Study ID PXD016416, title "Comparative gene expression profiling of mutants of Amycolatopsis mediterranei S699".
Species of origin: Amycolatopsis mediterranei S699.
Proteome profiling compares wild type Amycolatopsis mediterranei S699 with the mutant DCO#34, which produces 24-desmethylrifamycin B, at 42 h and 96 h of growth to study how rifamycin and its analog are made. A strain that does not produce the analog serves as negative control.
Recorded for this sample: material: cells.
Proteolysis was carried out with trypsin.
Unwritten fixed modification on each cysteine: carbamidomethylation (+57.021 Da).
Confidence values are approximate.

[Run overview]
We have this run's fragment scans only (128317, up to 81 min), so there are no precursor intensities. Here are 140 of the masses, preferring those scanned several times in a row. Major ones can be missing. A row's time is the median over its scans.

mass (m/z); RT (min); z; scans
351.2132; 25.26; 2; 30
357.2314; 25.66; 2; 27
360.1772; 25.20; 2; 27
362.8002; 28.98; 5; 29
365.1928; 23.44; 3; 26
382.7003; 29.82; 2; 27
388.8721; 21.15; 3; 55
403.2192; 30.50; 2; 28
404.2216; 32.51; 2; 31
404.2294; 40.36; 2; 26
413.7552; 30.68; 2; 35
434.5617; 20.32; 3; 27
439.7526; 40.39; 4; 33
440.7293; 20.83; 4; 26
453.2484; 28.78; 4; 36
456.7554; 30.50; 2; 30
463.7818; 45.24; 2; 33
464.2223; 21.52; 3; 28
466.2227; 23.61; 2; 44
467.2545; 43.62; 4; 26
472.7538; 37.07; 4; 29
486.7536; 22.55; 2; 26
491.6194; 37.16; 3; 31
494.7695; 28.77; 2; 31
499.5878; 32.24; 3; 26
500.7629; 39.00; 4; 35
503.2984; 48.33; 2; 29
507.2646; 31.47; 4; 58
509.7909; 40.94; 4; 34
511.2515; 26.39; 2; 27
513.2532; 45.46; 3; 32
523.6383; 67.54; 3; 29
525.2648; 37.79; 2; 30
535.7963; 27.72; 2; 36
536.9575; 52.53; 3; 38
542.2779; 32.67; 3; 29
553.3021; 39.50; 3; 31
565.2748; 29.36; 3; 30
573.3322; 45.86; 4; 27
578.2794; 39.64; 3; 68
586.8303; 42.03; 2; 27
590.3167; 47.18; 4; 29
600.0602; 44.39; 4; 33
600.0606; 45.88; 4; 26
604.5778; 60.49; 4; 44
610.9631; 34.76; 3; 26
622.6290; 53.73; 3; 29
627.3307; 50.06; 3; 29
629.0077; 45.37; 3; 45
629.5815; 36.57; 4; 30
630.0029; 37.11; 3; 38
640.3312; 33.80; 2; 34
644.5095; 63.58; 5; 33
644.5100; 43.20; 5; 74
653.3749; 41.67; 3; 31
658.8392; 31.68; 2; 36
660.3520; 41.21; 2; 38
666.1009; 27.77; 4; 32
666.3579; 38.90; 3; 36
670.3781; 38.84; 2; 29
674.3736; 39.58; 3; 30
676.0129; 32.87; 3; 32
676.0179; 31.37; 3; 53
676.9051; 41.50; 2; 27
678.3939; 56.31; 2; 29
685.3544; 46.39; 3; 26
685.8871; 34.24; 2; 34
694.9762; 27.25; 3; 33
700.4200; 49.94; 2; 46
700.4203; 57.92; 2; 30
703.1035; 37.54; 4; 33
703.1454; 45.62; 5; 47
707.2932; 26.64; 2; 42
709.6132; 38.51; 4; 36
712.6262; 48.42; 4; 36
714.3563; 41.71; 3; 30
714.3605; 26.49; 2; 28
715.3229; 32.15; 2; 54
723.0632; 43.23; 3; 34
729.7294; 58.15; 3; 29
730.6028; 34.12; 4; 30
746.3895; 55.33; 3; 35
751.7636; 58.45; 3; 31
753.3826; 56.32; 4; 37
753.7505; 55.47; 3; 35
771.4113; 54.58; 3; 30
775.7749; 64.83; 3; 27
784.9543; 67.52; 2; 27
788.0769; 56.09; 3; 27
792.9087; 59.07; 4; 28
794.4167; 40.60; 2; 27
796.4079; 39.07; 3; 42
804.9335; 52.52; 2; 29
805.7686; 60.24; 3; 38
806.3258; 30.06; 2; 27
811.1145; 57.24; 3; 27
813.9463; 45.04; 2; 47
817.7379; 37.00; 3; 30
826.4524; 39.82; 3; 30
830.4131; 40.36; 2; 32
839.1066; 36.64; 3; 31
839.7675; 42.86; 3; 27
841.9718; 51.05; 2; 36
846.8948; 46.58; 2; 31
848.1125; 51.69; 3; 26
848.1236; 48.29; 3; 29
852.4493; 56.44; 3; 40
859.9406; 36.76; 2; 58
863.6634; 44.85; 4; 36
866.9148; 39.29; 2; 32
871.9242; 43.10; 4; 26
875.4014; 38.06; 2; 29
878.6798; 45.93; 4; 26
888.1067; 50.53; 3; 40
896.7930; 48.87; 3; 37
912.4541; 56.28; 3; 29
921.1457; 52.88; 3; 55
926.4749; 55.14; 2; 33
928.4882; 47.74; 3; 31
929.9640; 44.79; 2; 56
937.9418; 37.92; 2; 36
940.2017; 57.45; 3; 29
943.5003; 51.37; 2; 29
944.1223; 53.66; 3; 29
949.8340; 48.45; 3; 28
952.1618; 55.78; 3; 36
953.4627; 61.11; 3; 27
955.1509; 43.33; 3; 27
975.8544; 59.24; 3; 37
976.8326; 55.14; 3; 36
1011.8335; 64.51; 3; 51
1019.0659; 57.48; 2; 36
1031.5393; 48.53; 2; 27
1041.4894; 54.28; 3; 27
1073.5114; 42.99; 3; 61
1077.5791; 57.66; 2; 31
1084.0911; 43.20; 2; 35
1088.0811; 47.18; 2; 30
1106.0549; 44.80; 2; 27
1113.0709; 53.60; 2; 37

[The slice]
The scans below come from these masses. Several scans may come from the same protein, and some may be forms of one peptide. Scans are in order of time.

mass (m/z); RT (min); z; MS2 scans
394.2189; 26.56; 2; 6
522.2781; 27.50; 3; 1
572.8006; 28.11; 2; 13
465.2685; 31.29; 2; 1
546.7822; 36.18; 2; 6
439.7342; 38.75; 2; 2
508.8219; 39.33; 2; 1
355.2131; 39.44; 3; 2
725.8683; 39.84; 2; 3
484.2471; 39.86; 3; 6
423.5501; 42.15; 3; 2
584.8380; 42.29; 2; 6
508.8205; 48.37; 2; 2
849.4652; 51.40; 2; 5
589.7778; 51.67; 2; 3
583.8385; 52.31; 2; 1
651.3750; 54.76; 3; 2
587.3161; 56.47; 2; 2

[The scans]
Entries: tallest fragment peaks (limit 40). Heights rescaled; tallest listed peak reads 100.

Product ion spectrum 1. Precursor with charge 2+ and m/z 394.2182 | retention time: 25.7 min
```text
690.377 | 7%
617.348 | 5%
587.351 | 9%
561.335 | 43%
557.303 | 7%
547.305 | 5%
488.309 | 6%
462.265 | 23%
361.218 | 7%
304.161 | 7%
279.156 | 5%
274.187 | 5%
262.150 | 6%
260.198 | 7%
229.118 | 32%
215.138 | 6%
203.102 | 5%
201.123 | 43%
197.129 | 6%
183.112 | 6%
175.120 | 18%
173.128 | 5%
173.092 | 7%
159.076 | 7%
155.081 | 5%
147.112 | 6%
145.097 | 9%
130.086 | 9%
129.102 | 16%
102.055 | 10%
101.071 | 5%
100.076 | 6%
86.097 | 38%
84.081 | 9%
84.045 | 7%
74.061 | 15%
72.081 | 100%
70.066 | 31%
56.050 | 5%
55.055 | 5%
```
Fragment ions: none
Proposed sequence: not identified

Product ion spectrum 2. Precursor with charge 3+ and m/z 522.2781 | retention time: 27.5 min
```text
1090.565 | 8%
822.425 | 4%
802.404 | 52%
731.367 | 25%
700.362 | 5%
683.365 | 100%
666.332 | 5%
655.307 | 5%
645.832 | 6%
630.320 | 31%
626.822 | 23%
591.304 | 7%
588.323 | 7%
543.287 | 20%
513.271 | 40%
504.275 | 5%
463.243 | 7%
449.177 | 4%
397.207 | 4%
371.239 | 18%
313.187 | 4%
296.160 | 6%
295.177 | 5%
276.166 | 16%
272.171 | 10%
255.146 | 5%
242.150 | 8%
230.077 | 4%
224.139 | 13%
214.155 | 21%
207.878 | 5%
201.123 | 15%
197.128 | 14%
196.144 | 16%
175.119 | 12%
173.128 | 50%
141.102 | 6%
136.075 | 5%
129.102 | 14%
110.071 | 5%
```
Fragment ions: none
Proposed sequence: unassigned

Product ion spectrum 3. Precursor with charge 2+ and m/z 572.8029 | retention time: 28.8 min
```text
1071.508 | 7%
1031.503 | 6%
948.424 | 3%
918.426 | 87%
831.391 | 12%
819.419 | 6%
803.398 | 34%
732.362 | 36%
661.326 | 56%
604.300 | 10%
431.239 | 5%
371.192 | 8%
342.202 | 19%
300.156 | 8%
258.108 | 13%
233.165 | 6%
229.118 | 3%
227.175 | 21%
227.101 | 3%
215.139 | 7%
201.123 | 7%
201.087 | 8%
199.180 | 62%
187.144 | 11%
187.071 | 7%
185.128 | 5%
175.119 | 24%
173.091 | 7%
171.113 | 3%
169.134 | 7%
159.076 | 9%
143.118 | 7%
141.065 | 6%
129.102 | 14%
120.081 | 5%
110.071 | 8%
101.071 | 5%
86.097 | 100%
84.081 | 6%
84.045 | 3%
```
Fragment ions:
175.119: y1
604.300: y5
661.326: y6
732.362: y7
803.398: y8
918.426: y9
1031.503: y10
227.175: b2
342.202: b3
199.180: a2
141.065: int GT-H2O
159.076: int GT
187.071: int DA
201.123: int LD-CO
229.118: int LD
258.108: int EQ
300.156: int LDA
371.192: int LDAA
84.045: Imm-E-H2O
86.097: Imm-L/I
101.071: Imm-Q
Proposed sequence: LLDAAGTEQAR [very high]
Protein: Pyridoxamine 5'-phosphate oxidase (RAM_11590, A0A9R0NUD7)

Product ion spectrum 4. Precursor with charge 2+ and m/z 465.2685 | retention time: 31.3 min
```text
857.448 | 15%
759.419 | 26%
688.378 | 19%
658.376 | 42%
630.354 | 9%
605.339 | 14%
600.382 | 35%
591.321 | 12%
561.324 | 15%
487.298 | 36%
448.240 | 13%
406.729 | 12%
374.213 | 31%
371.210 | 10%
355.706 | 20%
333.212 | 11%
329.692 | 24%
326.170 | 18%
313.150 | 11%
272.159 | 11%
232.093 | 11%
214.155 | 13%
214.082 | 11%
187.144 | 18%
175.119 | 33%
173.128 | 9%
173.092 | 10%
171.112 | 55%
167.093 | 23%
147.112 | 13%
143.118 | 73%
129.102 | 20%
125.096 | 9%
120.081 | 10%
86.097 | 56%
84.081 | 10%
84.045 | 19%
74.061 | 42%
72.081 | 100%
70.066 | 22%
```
Fragment ions:
147.112: y1
333.212: y3
448.240: y4
561.324: y5
658.376: y6
329.692: y6^2
759.419: y7
171.112: b2
272.159: b3
129.102: y1-H2O
371.210: y7-H2O^2
406.729: y8-H2O^2
143.118: a2
173.092: int AT
326.170: int PLD
70.066: Imm-P
72.081: Imm-V
74.061: Imm-T
84.081: Imm-K-NH3
86.097: Imm-L/I
Proposed sequence: VATPLDVSK [very high]
Protein: DUF3558 domain-containing protein (RAM_25300, A0A9R0NZM0)

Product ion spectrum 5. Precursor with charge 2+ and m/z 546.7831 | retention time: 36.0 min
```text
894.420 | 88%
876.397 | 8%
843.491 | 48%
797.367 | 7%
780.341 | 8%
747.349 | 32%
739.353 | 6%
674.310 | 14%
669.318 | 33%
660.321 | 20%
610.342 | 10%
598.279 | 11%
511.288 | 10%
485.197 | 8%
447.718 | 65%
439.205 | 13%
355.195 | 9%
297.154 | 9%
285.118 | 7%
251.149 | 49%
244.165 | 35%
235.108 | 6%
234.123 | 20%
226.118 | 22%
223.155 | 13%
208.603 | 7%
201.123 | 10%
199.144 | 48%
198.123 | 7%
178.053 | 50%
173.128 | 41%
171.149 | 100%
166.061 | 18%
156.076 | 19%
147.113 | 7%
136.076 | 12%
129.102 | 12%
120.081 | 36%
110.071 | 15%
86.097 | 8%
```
Fragment ions:
147.113: y1
244.165: y2
660.321: y6
747.349: y7
894.420: y8
199.144: b2
129.102: y1-H2O
355.195: y3-H2O
171.149: a2
235.108: int FS
120.081: Imm-F
Proposed sequence: VVFSGTEEPK [very high]
Protein: YCII-related domain-containing protein (RAM_44370, A0A9R0P6R4)

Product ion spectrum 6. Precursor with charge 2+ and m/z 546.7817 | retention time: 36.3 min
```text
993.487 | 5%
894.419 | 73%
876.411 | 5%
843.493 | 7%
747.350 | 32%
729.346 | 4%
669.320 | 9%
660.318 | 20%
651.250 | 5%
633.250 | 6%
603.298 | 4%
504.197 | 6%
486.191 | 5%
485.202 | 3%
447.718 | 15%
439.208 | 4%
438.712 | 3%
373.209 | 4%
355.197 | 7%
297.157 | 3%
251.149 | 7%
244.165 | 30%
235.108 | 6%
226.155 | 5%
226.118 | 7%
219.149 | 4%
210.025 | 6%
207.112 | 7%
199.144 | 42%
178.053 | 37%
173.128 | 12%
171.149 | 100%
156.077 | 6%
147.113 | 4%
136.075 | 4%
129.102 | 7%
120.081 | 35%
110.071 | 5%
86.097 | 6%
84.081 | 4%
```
The same precursor as scan 5 and at about the same time. Shared peaks include scan 5's b2, y1, y2, y6, y7 and y8.
Fragment ions:
147.113: y1
244.165: y2
373.209: y3
603.298: y5
660.318: y6
747.350: y7
894.419: y8
447.718: y8^2
993.487: y9
199.144: b2
129.102: y1-H2O
226.155: y2-H2O
355.197: y3-H2O
729.346: y7-H2O
876.411: y8-H2O
438.712: y8-H2O^2
171.149: a2
207.112: int FS-CO
235.108: int FS
84.081: Imm-K-NH3
120.081: Imm-F
Proposed sequence: VVFSGTEEPK [very high]
Protein: YCII-related domain-containing protein (RAM_44370, A0A9R0P6R4)

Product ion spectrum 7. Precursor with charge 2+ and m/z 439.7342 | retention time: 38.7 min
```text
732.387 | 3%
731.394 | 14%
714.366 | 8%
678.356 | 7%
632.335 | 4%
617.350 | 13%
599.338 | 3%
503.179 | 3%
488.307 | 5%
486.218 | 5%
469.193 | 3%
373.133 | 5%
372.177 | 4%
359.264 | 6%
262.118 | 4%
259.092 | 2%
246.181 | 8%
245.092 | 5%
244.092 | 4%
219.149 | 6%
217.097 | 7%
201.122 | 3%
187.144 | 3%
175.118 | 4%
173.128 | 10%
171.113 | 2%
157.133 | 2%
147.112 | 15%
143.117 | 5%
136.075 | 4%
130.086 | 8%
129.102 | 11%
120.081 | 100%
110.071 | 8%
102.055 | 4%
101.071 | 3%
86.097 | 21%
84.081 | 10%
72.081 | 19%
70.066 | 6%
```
Fragment ions:
147.112: y1
246.181: y2
359.264: y3
488.307: y4
617.350: y5
731.394: y6
262.118: b2
129.102: y1-H2O
130.086: y1-NH3
599.338: y5-H2O
714.366: y6-NH3
245.092: b2-NH3
503.179: b4-NH3
244.092: int NE
259.092: int EE
372.177: int EEL
373.133: int NEE
486.218: int NEEL
72.081: Imm-V
84.081: Imm-K-NH3
86.097: Imm-L/I
102.055: Imm-E
120.081: Imm-F
Proposed sequence: FNEELVK [very high]
Protein: YCII-related domain-containing protein (RAM_44370, A0A9R0P6R4)

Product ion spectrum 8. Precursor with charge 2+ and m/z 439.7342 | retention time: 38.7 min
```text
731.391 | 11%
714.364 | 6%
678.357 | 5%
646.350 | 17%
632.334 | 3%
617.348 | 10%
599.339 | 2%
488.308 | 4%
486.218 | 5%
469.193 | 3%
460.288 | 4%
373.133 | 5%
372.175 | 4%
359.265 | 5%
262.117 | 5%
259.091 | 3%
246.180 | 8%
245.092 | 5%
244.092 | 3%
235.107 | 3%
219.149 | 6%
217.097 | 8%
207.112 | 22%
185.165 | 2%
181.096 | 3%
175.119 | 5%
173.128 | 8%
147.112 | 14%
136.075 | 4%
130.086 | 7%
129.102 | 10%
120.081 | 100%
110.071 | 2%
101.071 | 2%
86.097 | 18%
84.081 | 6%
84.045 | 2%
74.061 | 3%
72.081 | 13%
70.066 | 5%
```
The same precursor as scan 7 and at about the same time. Recurring here: scan 7's b2, y1, y2, y3, y4, y5 and y6.
Fragment ions:
147.112: y1
246.180: y2
359.265: y3
488.308: y4
617.348: y5
731.391: y6
262.117: b2
129.102: y1-H2O
130.086: y1-NH3
599.339: y5-H2O
714.364: y6-NH3
245.092: b2-NH3
244.092: int NE
259.091: int EE
372.175: int EEL
373.133: int NEE
486.218: int NEEL
72.081: Imm-V
84.045: Imm-E-H2O
84.081: Imm-K-NH3
86.097: Imm-L/I
120.081: Imm-F
Proposed sequence: FNEELVK [very high]
Protein: YCII-related domain-containing protein (RAM_44370, A0A9R0P6R4)

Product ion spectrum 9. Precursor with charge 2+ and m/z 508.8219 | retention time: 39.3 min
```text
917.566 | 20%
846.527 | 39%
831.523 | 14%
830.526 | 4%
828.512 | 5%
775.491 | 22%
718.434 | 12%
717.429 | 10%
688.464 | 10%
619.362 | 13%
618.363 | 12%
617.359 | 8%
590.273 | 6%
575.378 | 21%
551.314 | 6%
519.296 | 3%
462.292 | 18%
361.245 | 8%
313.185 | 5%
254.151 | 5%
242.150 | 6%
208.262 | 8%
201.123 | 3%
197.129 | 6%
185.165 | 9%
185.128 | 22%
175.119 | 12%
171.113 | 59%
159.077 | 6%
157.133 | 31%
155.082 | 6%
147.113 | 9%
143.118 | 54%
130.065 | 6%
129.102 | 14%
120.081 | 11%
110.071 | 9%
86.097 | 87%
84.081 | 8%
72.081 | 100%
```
Fragment ions:
147.113: y1
361.245: y3
462.292: y4
575.378: y5
688.464: y6
775.491: y7
846.527: y8
917.566: y9
171.113: b2
242.150: b3
129.102: y1-H2O
828.512: y8-H2O
143.118: a2
159.077: int AS
201.123: int SI
72.081: Imm-V
84.081: Imm-K-NH3
86.097: Imm-L/I
Proposed sequence: VAASIITTLK [very high]
Protein: DUF3558 domain-containing protein (RAM_25300, A0A9R0NZM0)

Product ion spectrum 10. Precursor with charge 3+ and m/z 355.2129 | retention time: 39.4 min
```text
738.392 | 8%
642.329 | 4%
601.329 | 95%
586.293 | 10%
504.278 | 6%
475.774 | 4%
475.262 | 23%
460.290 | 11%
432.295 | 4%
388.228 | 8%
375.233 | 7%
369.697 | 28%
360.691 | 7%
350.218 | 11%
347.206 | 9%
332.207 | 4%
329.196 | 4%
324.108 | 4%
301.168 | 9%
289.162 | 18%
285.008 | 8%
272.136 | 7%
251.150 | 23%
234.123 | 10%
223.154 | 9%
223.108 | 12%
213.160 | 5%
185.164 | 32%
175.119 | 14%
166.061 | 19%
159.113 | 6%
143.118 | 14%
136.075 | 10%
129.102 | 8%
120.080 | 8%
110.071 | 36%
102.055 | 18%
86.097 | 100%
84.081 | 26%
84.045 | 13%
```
Fragment ions:
175.119: y1
375.233: y3
504.278: y4
601.329: y5
301.168: y5^2
738.392: y6
369.697: y6^2
475.774: y8^2
213.160: b2
360.691: y6-H2O^2
185.164: a2
223.154: int IH-CO
251.150: int IH
350.218: int VIH
84.045: Imm-E-H2O
86.097: Imm-L/I
102.055: Imm-E
110.071: Imm-H
Proposed sequence: LVIHPETVR [very high]
Protein: Pyridoxamine 5'-phosphate oxidase (RAM_14620, A0A9R0NVI1)

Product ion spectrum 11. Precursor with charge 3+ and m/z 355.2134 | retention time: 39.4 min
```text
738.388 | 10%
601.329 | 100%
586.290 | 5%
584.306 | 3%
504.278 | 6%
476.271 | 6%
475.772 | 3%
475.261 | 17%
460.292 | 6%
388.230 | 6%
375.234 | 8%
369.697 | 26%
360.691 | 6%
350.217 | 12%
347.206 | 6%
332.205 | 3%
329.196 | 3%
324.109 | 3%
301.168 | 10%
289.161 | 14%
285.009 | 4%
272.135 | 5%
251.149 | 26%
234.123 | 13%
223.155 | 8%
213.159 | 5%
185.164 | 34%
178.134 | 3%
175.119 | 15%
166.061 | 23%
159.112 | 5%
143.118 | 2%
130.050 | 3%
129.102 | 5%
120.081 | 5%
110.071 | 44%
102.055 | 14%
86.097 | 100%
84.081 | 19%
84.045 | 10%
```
The same precursor as scan 10 and at about the same time. Recurring here: scan 10's y1, y3, y4, y5, y5^2, y6, y6^2 and y8^2.
Fragment ions:
175.119: y1
375.234: y3
504.278: y4
601.329: y5
301.168: y5^2
738.388: y6
369.697: y6^2
475.772: y8^2
213.159: b2
584.306: y5-NH3
360.691: y6-H2O^2
185.164: a2
223.155: int IH-CO
251.149: int IH
350.217: int VIH
84.045: Imm-E-H2O
86.097: Imm-L/I
102.055: Imm-E
110.071: Imm-H
Proposed sequence: LVIHPETVR [very high]
Protein: Pyridoxamine 5'-phosphate oxidase (RAM_14620, A0A9R0NVI1)

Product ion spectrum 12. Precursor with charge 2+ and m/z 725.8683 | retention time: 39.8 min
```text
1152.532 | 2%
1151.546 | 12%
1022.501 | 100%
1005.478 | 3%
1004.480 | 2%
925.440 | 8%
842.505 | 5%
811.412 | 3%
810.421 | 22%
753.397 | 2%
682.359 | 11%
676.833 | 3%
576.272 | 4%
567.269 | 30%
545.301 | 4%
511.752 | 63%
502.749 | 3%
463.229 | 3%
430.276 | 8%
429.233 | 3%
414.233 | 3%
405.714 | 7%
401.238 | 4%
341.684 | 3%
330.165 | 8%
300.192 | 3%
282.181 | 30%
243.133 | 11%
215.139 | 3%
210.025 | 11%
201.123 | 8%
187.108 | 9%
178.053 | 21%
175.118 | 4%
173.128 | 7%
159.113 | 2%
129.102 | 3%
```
Fragment ions:
175.118: y1
430.276: y4
545.301: y5
682.359: y6
753.397: y7
810.421: y8
405.714: y8^2
925.440: y9
463.229: y9^2
1022.501: y10
511.752: y10^2
1151.546: y11
576.272: y11^2
187.108: b2
300.192: b3
429.233: b4
1004.480: y10-H2O
1005.478: y10-NH3
502.749: y10-H2O^2
567.269: y11-H2O^2
282.181: b3-H2O
159.113: a2
401.238: a4
173.128: int SI-CO
201.123: int SI
215.139: int IE-CO
243.133: int IE
330.165: int SIE
Proposed sequence: VSIEPDGAHDLAAR [very high]
Protein: Pyridoxamine 5'-phosphate oxidase (RAM_14620, A0A9R0NVI1)

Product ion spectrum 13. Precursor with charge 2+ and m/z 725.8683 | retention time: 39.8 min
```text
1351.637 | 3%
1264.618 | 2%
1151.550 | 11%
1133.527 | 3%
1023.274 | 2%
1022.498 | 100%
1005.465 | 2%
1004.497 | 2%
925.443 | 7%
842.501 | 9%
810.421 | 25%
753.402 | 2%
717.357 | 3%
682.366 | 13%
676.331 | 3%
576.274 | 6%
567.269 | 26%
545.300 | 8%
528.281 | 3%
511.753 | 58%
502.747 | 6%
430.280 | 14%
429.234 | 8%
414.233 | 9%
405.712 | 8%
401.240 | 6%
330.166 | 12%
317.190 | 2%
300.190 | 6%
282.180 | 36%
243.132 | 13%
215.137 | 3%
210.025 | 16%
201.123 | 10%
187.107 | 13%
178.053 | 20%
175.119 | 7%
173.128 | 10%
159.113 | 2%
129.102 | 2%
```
The same precursor as scan 12 and at about the same time. Recurring here: scan 12's y7, y8, y8^2, y9, y10, y10^2, y11 and y11^2.
Fragment ions:
175.119: y1
317.190: y3
430.280: y4
545.300: y5
682.366: y6
753.402: y7
810.421: y8
405.712: y8^2
925.443: y9
1022.498: y10
511.753: y10^2
1151.550: y11
576.274: y11^2
1264.618: y12
1351.637: y13
676.331: y13^2
187.107: b2
300.190: b3
429.234: b4
528.281: y5-NH3
1004.497: y10-H2O
1005.465: y10-NH3
502.747: y10-H2O^2
1133.527: y11-H2O
567.269: y11-H2O^2
282.180: b3-H2O
159.113: a2
401.240: a4
717.357: precursor-NH3^2
173.128: int SI-CO
201.123: int SI
215.137: int IE-CO
243.132: int IE
330.166: int SIE
Proposed sequence: VSIEPDGAHDLAAR [very high]
Protein: Pyridoxamine 5'-phosphate oxidase (RAM_14620, A0A9R0NVI1)

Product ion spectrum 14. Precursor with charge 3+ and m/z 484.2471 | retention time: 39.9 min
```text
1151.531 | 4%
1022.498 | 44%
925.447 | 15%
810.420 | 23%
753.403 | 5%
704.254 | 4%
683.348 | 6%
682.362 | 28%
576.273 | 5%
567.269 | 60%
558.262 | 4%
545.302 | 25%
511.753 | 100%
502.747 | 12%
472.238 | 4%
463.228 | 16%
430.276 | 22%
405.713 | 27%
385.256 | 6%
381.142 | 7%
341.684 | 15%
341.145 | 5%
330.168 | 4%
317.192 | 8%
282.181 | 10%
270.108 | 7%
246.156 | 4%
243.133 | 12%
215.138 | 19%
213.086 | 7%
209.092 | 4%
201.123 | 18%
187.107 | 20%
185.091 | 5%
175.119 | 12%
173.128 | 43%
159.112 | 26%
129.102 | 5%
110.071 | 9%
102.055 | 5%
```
The same neutral mass as scan 12, in a different charge state and at about the same time. The peaks in common include scan 12's y8, y8^2, y9, y9^2, y10, y10^2, y11 and y11^2.
Fragment ions:
175.119: y1
246.156: y2
317.192: y3
430.276: y4
545.302: y5
682.362: y6
341.684: y6^2
753.403: y7
810.420: y8
405.713: y8^2
925.447: y9
463.228: y9^2
1022.498: y10
511.753: y10^2
1151.531: y11
576.273: y11^2
187.107: b2
502.747: y10-H2O^2
567.269: y11-H2O^2
282.181: b3-H2O
159.112: a2
173.128: int SI-CO
185.091: int PD-CO
201.123: int SI
213.086: int PD
215.138: int IE-CO
243.133: int IE
270.108: int PDG
330.168: int SIE
341.145: int PDGA
102.055: Imm-E
110.071: Imm-H
Proposed sequence: VSIEPDGAHDLAAR [very high]
Protein: Pyridoxamine 5'-phosphate oxidase (RAM_14620, A0A9R0NVI1)

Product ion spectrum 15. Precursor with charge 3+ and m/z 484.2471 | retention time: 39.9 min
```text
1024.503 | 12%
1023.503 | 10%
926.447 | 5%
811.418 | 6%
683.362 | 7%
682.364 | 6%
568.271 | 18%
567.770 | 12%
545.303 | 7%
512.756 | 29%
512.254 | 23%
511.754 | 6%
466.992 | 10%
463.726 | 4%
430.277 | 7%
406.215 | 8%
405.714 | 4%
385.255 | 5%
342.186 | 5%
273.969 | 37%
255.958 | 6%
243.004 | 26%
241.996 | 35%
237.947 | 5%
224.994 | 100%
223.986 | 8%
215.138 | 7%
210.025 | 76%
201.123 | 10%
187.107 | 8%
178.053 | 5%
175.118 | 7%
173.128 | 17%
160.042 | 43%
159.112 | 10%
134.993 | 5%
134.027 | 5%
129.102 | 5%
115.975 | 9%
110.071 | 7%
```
The same precursor as scan 14 and at about the same time. Shared peaks include that scan's b2, y1, y4, y5, y6, y8^2 and y10^2.
Fragment ions:
175.118: y1
430.277: y4
545.303: y5
682.364: y6
405.714: y8^2
511.754: y10^2
187.107: b2
567.770: b11^2
159.112: a2
110.071: Imm-H
Proposed sequence: VSIEPDGAHDLAAR [high]
Protein: Pyridoxamine 5'-phosphate oxidase (RAM_14620, A0A9R0NVI1)

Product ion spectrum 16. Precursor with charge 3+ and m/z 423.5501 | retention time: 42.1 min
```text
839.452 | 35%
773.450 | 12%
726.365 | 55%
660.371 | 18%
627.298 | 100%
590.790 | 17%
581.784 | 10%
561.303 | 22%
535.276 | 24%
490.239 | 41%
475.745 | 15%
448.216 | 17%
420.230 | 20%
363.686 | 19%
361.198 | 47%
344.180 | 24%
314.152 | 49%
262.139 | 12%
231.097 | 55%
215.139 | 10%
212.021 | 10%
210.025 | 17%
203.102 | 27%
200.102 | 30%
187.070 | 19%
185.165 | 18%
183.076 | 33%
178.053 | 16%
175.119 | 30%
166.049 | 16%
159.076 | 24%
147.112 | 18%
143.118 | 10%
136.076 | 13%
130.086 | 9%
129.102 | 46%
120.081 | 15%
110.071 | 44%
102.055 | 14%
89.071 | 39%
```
Fragment ions:
175.119: y1
361.198: y2
490.239: y3
627.298: y4
314.152: y4^2
726.365: y5
363.686: y5^2
839.452: y6
420.230: y6^2
535.276: y8^2
200.102: b2
475.745: y7-H2O^2
590.790: y9-NH3^2
183.076: b2-NH3
203.102: int TE-CO
231.097: int TE
344.180: int TEL
102.055: Imm-E
110.071: Imm-H
Proposed sequence: AQTELVHEWR [very high]
Protein: PaaX family transcriptional regulator (RAM_25695, A0A9R0NZM2)

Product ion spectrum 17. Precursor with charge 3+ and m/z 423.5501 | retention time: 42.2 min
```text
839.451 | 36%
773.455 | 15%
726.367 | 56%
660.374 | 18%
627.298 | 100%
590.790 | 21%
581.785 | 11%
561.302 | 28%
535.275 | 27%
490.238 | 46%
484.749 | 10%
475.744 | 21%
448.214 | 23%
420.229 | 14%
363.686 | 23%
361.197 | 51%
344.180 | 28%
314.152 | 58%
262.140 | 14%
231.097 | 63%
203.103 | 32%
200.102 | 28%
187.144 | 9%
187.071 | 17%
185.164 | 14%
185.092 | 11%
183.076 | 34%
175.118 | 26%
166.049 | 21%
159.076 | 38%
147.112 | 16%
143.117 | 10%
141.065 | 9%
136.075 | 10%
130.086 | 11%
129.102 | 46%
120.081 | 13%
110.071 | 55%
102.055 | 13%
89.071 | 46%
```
The same precursor as scan 16 and at about the same time. Shared peaks include scan 16's y3, y4, y4^2, y5, y5^2, y6, y6^2 and y8^2.
Fragment ions:
175.118: y1
361.197: y2
490.238: y3
627.298: y4
314.152: y4^2
726.367: y5
363.686: y5^2
839.451: y6
420.229: y6^2
484.749: y7^2
535.275: y8^2
200.102: b2
475.744: y7-H2O^2
590.790: y9-NH3^2
183.076: b2-NH3
203.103: int TE-CO
231.097: int TE
344.180: int TEL
102.055: Imm-E
110.071: Imm-H
Proposed sequence: AQTELVHEWR [very high]
Protein: PaaX family transcriptional regulator (RAM_25695, A0A9R0NZM2)

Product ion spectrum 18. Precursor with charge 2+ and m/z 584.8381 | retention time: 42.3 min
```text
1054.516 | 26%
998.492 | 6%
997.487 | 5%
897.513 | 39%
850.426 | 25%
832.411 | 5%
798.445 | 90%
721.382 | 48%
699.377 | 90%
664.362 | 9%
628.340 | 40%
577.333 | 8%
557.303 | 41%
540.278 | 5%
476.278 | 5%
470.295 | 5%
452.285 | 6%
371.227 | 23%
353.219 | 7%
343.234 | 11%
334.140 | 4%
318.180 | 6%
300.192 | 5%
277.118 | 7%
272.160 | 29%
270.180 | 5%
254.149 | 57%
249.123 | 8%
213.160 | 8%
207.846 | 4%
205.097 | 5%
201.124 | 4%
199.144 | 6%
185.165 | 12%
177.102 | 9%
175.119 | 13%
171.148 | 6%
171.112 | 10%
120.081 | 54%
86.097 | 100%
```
Fragment ions:
175.119: y1
557.303: y5
628.340: y6
699.377: y7
798.445: y8
897.513: y9
272.160: b3
371.227: b4
470.295: b5
540.278: y5-NH3
254.149: b3-H2O
353.219: b4-H2O
452.285: b5-H2O
343.234: a4
171.148: int VV-CO
185.165: int IV-CO
199.144: int VV
201.124: int SI
213.160: int IV
270.180: int VVA
300.192: int SIV
86.097: Imm-L/I
Proposed sequence: ASIVVAAPVGER [very high]
Protein: Pyridoxamine 5'-phosphate oxidase (RAM_14620, A0A9R0NVI1)
Probably co-isolated: IGFEGSTTISR (2+, m/z 584.30): b2 171.112, b3 318.180, y4 476.278, y5 577.333, y6 664.362, y7 721.382, y8 850.426, y9 997.487, y10 1054.516

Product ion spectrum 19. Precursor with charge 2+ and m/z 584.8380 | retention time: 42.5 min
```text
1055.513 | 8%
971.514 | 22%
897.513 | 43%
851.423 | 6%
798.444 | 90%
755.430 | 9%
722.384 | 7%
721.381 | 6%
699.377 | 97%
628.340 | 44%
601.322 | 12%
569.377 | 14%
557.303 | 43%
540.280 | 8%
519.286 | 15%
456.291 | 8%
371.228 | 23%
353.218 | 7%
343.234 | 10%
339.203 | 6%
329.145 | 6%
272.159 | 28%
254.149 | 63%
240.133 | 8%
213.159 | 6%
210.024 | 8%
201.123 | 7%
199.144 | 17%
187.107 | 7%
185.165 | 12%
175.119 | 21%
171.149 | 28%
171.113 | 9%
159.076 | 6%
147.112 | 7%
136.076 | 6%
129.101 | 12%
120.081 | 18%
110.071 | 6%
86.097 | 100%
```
The same precursor as scan 18 and at about the same time. The peaks in common include scan 18's b3, b4, y1, y5, y6, y7, y8 and y9.
Fragment ions:
175.119: y1
557.303: y5
628.340: y6
699.377: y7
798.444: y8
897.513: y9
159.076: b2
272.159: b3
371.228: b4
540.280: y5-NH3
254.149: b3-H2O
353.218: b4-H2O
343.234: a4
171.113: int VA
171.149: int VV-CO
185.165: int IV-CO
199.144: int VV
201.123: int SI
213.159: int IV
240.133: int AAP
339.203: int VAAP
86.097: Imm-L/I
Proposed sequence: ASIVVAAPVGER [very high]
Protein: Pyridoxamine 5'-phosphate oxidase (RAM_14620, A0A9R0NVI1)

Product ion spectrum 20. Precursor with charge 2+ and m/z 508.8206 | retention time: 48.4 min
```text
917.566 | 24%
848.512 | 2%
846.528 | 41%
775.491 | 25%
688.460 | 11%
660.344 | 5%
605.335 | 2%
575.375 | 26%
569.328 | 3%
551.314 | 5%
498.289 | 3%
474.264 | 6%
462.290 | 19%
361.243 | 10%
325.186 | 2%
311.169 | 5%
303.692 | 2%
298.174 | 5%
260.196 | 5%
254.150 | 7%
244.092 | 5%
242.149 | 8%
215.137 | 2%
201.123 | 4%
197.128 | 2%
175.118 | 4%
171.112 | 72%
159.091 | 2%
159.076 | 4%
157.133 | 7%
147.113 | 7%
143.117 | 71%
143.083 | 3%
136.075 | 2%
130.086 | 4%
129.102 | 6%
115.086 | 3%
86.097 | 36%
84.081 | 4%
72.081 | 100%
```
Same precursor as scan 9, but 9 min later. The peaks in common include scan 9's y1, y3, y4, y5, y6, y7, y8 and y9.
Fragment ions:
147.113: y1
260.196: y2
361.243: y3
462.290: y4
575.375: y5
688.460: y6
775.491: y7
846.528: y8
917.566: y9
171.112: b2
242.149: b3
129.102: y1-H2O
130.086: y1-NH3
311.169: b4-H2O
143.117: a2
115.086: int AA-CO
143.083: int AA
159.076: int AS
197.128: int IT-H2O
201.123: int SI
215.137: int IT
72.081: Imm-V
84.081: Imm-K-NH3
86.097: Imm-L/I
Proposed sequence: VAASIITTLK [very high]
Protein: DUF3558 domain-containing protein (RAM_25300, A0A9R0NZM0)

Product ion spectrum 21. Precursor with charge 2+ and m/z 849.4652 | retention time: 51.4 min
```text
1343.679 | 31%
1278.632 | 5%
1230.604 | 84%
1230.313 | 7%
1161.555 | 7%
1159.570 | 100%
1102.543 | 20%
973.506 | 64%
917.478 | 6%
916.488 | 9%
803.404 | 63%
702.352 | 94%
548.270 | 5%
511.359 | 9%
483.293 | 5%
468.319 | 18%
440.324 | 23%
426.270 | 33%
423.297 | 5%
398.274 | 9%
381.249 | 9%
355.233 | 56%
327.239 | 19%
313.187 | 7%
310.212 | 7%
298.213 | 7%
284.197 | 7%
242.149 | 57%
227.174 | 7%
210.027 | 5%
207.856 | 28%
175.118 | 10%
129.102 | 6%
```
Fragment ions:
175.118: y1
702.352: y7
803.404: y8
916.488: y9
973.506: y10
1102.543: y11
1159.570: y12
1230.604: y13
1343.679: y14
242.149: b3
355.233: b4
468.319: b5
327.239: a4
440.324: a5
227.174: int IL
284.197: int GIL
298.213: int LLA
Proposed sequence: AGILLAGEGLTPSSQGAR [very high]
Protein: YCII-related domain-containing protein (RAM_44370, A0A9R0P6R4)

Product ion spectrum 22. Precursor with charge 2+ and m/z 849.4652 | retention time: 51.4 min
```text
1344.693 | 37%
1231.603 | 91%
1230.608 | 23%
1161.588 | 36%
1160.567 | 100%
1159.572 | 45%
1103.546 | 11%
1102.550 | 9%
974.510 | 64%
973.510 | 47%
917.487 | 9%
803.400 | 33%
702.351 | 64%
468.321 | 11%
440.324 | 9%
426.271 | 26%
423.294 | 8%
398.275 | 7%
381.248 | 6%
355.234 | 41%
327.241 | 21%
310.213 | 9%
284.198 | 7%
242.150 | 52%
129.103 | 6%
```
Same precursor as scan 21 and at about the same time. Shared peaks include scan 21's b4, b5, y7, y8, y10, y11, y12 and y13.
Fragment ions:
702.351: y7
803.400: y8
973.510: y10
1102.550: y11
1159.572: y12
1230.608: y13
242.150: b3
355.234: b4
468.321: b5
327.241: a4
440.324: a5
284.198: int GIL
1103.546: y11+i
Proposed sequence: AGILLAGEGLTPSSQGAR [high]
Protein: YCII-related domain-containing protein (RAM_44370, A0A9R0P6R4)

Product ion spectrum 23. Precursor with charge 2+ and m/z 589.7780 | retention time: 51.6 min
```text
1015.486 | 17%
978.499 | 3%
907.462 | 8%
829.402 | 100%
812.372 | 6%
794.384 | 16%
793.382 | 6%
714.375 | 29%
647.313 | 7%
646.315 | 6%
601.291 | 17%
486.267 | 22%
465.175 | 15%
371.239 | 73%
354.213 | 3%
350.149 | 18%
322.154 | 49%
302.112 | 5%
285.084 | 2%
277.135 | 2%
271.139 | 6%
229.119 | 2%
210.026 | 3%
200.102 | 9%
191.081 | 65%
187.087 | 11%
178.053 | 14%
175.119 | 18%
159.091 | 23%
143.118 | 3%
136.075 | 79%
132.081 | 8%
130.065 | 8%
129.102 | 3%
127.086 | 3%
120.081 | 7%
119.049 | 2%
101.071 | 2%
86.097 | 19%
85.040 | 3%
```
Fragment ions:
175.119: y1
371.239: y3
486.267: y4
601.291: y5
714.375: y6
829.402: y7
1015.486: y8
350.149: b2
465.175: b3
354.213: y3-NH3
812.372: y7-NH3
322.154: a2
229.119: int DL
302.112: int WD
86.097: Imm-L/I
136.075: Imm-Y
159.091: Imm-W
Proposed sequence: YWDLDDPVR [very high]
Protein: Pyridoxamine 5'-phosphate oxidase (RAM_14620, A0A9R0NVI1)
Probably co-isolated: GAAALFAEAAER (2+, m/z 588.80): b3 200.102, b4 271.139, y6 646.315, y7 793.382

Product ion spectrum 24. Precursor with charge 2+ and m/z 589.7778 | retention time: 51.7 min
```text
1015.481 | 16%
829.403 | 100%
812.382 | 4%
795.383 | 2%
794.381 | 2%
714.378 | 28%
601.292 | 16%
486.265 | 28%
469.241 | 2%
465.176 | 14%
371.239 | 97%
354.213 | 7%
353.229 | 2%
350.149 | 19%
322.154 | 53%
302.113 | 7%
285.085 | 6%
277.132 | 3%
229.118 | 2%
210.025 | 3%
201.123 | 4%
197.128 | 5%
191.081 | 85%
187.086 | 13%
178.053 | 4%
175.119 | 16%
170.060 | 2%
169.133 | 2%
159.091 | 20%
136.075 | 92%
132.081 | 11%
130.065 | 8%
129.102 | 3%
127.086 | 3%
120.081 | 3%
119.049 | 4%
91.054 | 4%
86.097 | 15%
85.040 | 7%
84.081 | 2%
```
The same precursor as scan 23 and at about the same time. Shared peaks include that scan's b3, y1, y3, y4, y5, y6, y7 and y8.
Fragment ions:
175.119: y1
371.239: y3
486.265: y4
601.292: y5
714.378: y6
829.403: y7
1015.481: y8
350.149: b2
465.176: b3
353.229: y3-H2O
354.213: y3-NH3
469.241: y4-NH3
812.382: y7-NH3
322.154: a2
169.133: int PV-CO
197.128: int PV
201.123: int DL-CO
229.118: int DL
302.113: int WD
86.097: Imm-L/I
136.075: Imm-Y
159.091: Imm-W
Proposed sequence: YWDLDDPVR [very high]
Protein: Pyridoxamine 5'-phosphate oxidase (RAM_14620, A0A9R0NVI1)

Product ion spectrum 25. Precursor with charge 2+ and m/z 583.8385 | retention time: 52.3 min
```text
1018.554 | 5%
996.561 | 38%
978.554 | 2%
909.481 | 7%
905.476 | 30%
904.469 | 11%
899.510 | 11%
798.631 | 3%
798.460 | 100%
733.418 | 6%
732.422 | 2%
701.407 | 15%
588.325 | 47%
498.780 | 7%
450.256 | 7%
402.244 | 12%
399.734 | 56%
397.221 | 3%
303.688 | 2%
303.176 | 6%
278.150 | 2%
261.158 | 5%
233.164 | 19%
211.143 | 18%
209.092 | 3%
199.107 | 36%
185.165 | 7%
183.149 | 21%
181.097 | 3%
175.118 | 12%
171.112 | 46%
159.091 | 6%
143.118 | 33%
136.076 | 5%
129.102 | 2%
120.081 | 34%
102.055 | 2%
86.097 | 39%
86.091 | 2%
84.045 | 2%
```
Fragment ions:
175.118: y1
303.176: y3
402.244: y4
588.325: y5
701.407: y6
798.460: y7
399.734: y7^2
899.510: y8
450.256: y8^2
996.561: y9
498.780: y9^2
171.112: b2
978.554: y9-H2O
143.118: a2
181.097: int PT-H2O
183.149: int PI-CO
199.107: int PT
211.143: int PI
397.221: int PIW
86.097: Imm-L/I
159.091: Imm-W
Proposed sequence: AVPTPIWVAGR [very high]
Protein: Pyridoxamine 5'-phosphate oxidase (RAM_11590, A0A9R0NUD7)

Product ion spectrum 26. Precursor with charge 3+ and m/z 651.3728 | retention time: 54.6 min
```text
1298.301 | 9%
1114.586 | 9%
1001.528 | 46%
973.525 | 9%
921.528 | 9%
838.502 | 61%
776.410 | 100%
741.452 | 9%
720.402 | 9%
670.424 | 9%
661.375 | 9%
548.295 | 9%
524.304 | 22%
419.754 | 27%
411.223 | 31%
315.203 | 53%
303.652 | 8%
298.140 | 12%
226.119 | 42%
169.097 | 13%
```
Fragment ions:
315.203: y3
670.424: y6
741.452: y7
838.502: y8
419.754: y8^2
548.295: b4
661.375: b5
776.410: b6
1001.528: b8
1114.586: b9
973.525: a8
169.097: int PA
226.119: int PQ
298.140: int PAE
411.223: int LPAE
524.304: int PAELL
Proposed sequence: RFPFLDPQLPAELLPAK [very high]
Protein: PaaX family transcriptional regulator (RAM_25695, A0A9R0NZM2)

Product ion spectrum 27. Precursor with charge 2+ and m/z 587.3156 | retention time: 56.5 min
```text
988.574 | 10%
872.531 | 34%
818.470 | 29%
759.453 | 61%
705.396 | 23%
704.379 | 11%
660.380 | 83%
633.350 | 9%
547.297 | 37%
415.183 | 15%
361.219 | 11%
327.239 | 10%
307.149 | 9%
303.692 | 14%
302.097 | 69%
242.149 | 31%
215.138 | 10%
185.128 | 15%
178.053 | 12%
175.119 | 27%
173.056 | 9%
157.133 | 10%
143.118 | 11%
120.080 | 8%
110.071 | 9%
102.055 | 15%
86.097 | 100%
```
Fragment ions:
175.119: y1
361.219: y3
547.297: y4
660.380: y5
759.453: y6
872.531: y7
173.056: b2
302.097: b3
415.183: b4
86.097: Imm-L/I
102.055: Imm-E
Proposed sequence: DGELVLWSVR [very high]
Protein: Pyridoxamine 5'-phosphate oxidase (RAM_11590, A0A9R0NUD7)

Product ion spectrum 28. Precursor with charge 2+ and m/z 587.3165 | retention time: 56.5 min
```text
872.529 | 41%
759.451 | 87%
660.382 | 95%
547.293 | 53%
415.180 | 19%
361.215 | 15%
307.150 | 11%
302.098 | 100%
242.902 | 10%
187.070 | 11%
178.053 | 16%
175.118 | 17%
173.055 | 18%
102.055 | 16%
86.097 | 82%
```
Same precursor as scan 27 and at about the same time. Recurring here: that scan's b3, b4, y1, y3, y4, y5, y6 and y7.
Fragment ions:
175.118: y1
361.215: y3
547.293: y4
660.382: y5
759.451: y6
872.529: y7
173.055: b2
302.098: b3
415.180: b4
187.070: int GE
86.097: Imm-L/I
102.055: Imm-E
Proposed sequence: DGELVLWSVR [very high]
Protein: Pyridoxamine 5'-phosphate oxidase (RAM_11590, A0A9R0NUD7)

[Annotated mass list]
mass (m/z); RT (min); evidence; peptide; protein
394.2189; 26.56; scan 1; unknown; -
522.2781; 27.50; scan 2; unknown; -
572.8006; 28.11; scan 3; LLDAAGTEQAR; Pyridoxamine 5'-phosphate oxidase (A0A9R0NUD7)
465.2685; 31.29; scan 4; VATPLDVSK; DUF3558 domain-containing protein (A0A9R0NZM0)
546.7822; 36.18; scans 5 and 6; VVFSGTEEPK; YCII-related domain-containing protein (A0A9R0P6R4)
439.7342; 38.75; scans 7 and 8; FNEELVK; YCII-related domain-containing protein (A0A9R0P6R4)
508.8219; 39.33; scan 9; VAASIITTLK; DUF3558 domain-containing protein (A0A9R0NZM0)
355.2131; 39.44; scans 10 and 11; LVIHPETVR; Pyridoxamine 5'-phosphate oxidase (A0A9R0NVI1)
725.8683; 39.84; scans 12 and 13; VSIEPDGAHDLAAR; Pyridoxamine 5'-phosphate oxidase (A0A9R0NVI1)
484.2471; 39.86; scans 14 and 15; VSIEPDGAHDLAAR; Pyridoxamine 5'-phosphate oxidase (A0A9R0NVI1)
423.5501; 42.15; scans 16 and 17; AQTELVHEWR; PaaX family transcriptional regulator (A0A9R0NZM2)
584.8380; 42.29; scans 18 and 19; ASIVVAAPVGER; Pyridoxamine 5'-phosphate oxidase (A0A9R0NVI1)
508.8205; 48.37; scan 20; VAASIITTLK; DUF3558 domain-containing protein (A0A9R0NZM0)
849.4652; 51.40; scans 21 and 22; AGILLAGEGLTPSSQGAR; YCII-related domain-containing protein (A0A9R0P6R4)
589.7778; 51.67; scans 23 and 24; YWDLDDPVR; Pyridoxamine 5'-phosphate oxidase (A0A9R0NVI1)
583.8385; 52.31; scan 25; AVPTPIWVAGR; Pyridoxamine 5'-phosphate oxidase (A0A9R0NUD7)
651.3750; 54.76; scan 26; RFPFLDPQLPAELLPAK; PaaX family transcriptional regulator (A0A9R0NZM2)
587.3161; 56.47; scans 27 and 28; DGELVLWSVR; Pyridoxamine 5'-phosphate oxidase (A0A9R0NUD7)

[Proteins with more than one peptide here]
- Scans 3, 25, 27 and 28: 3 peptides of Pyridoxamine 5'-phosphate oxidase (RAM_11590, A0A9R0NUD7). These scans cover residues 25-45 and 82-92 of its 128 residues.
- Scans 4, 9 and 20: 2 peptides of DUF3558 domain-containing protein (RAM_25300, A0A9R0NZM0). These scans cover residues 52-60 and 198-207 of its 209 residues.
- Scans 5, 6, 7, 8, 21 and 22: 3 peptides of YCII-related domain-containing protein (RAM_44370, A0A9R0P6R4). These scans cover residues 30-64 of its 141 residues.
- Scans 10, 11, 12, 13, 14, 15, 18, 19, 23 and 24: 4 peptides of Pyridoxamine 5'-phosphate oxidase (RAM_14620, A0A9R0NVI1). These scans cover residues 60-71, 81-94, 99-107 and 122-130 of its 134 residues.
- Scans 16, 17 and 26: 2 peptides of PaaX family transcriptional regulator (RAM_25695, A0A9R0NZM2). These scans cover residues 199-225 of its 260 residues.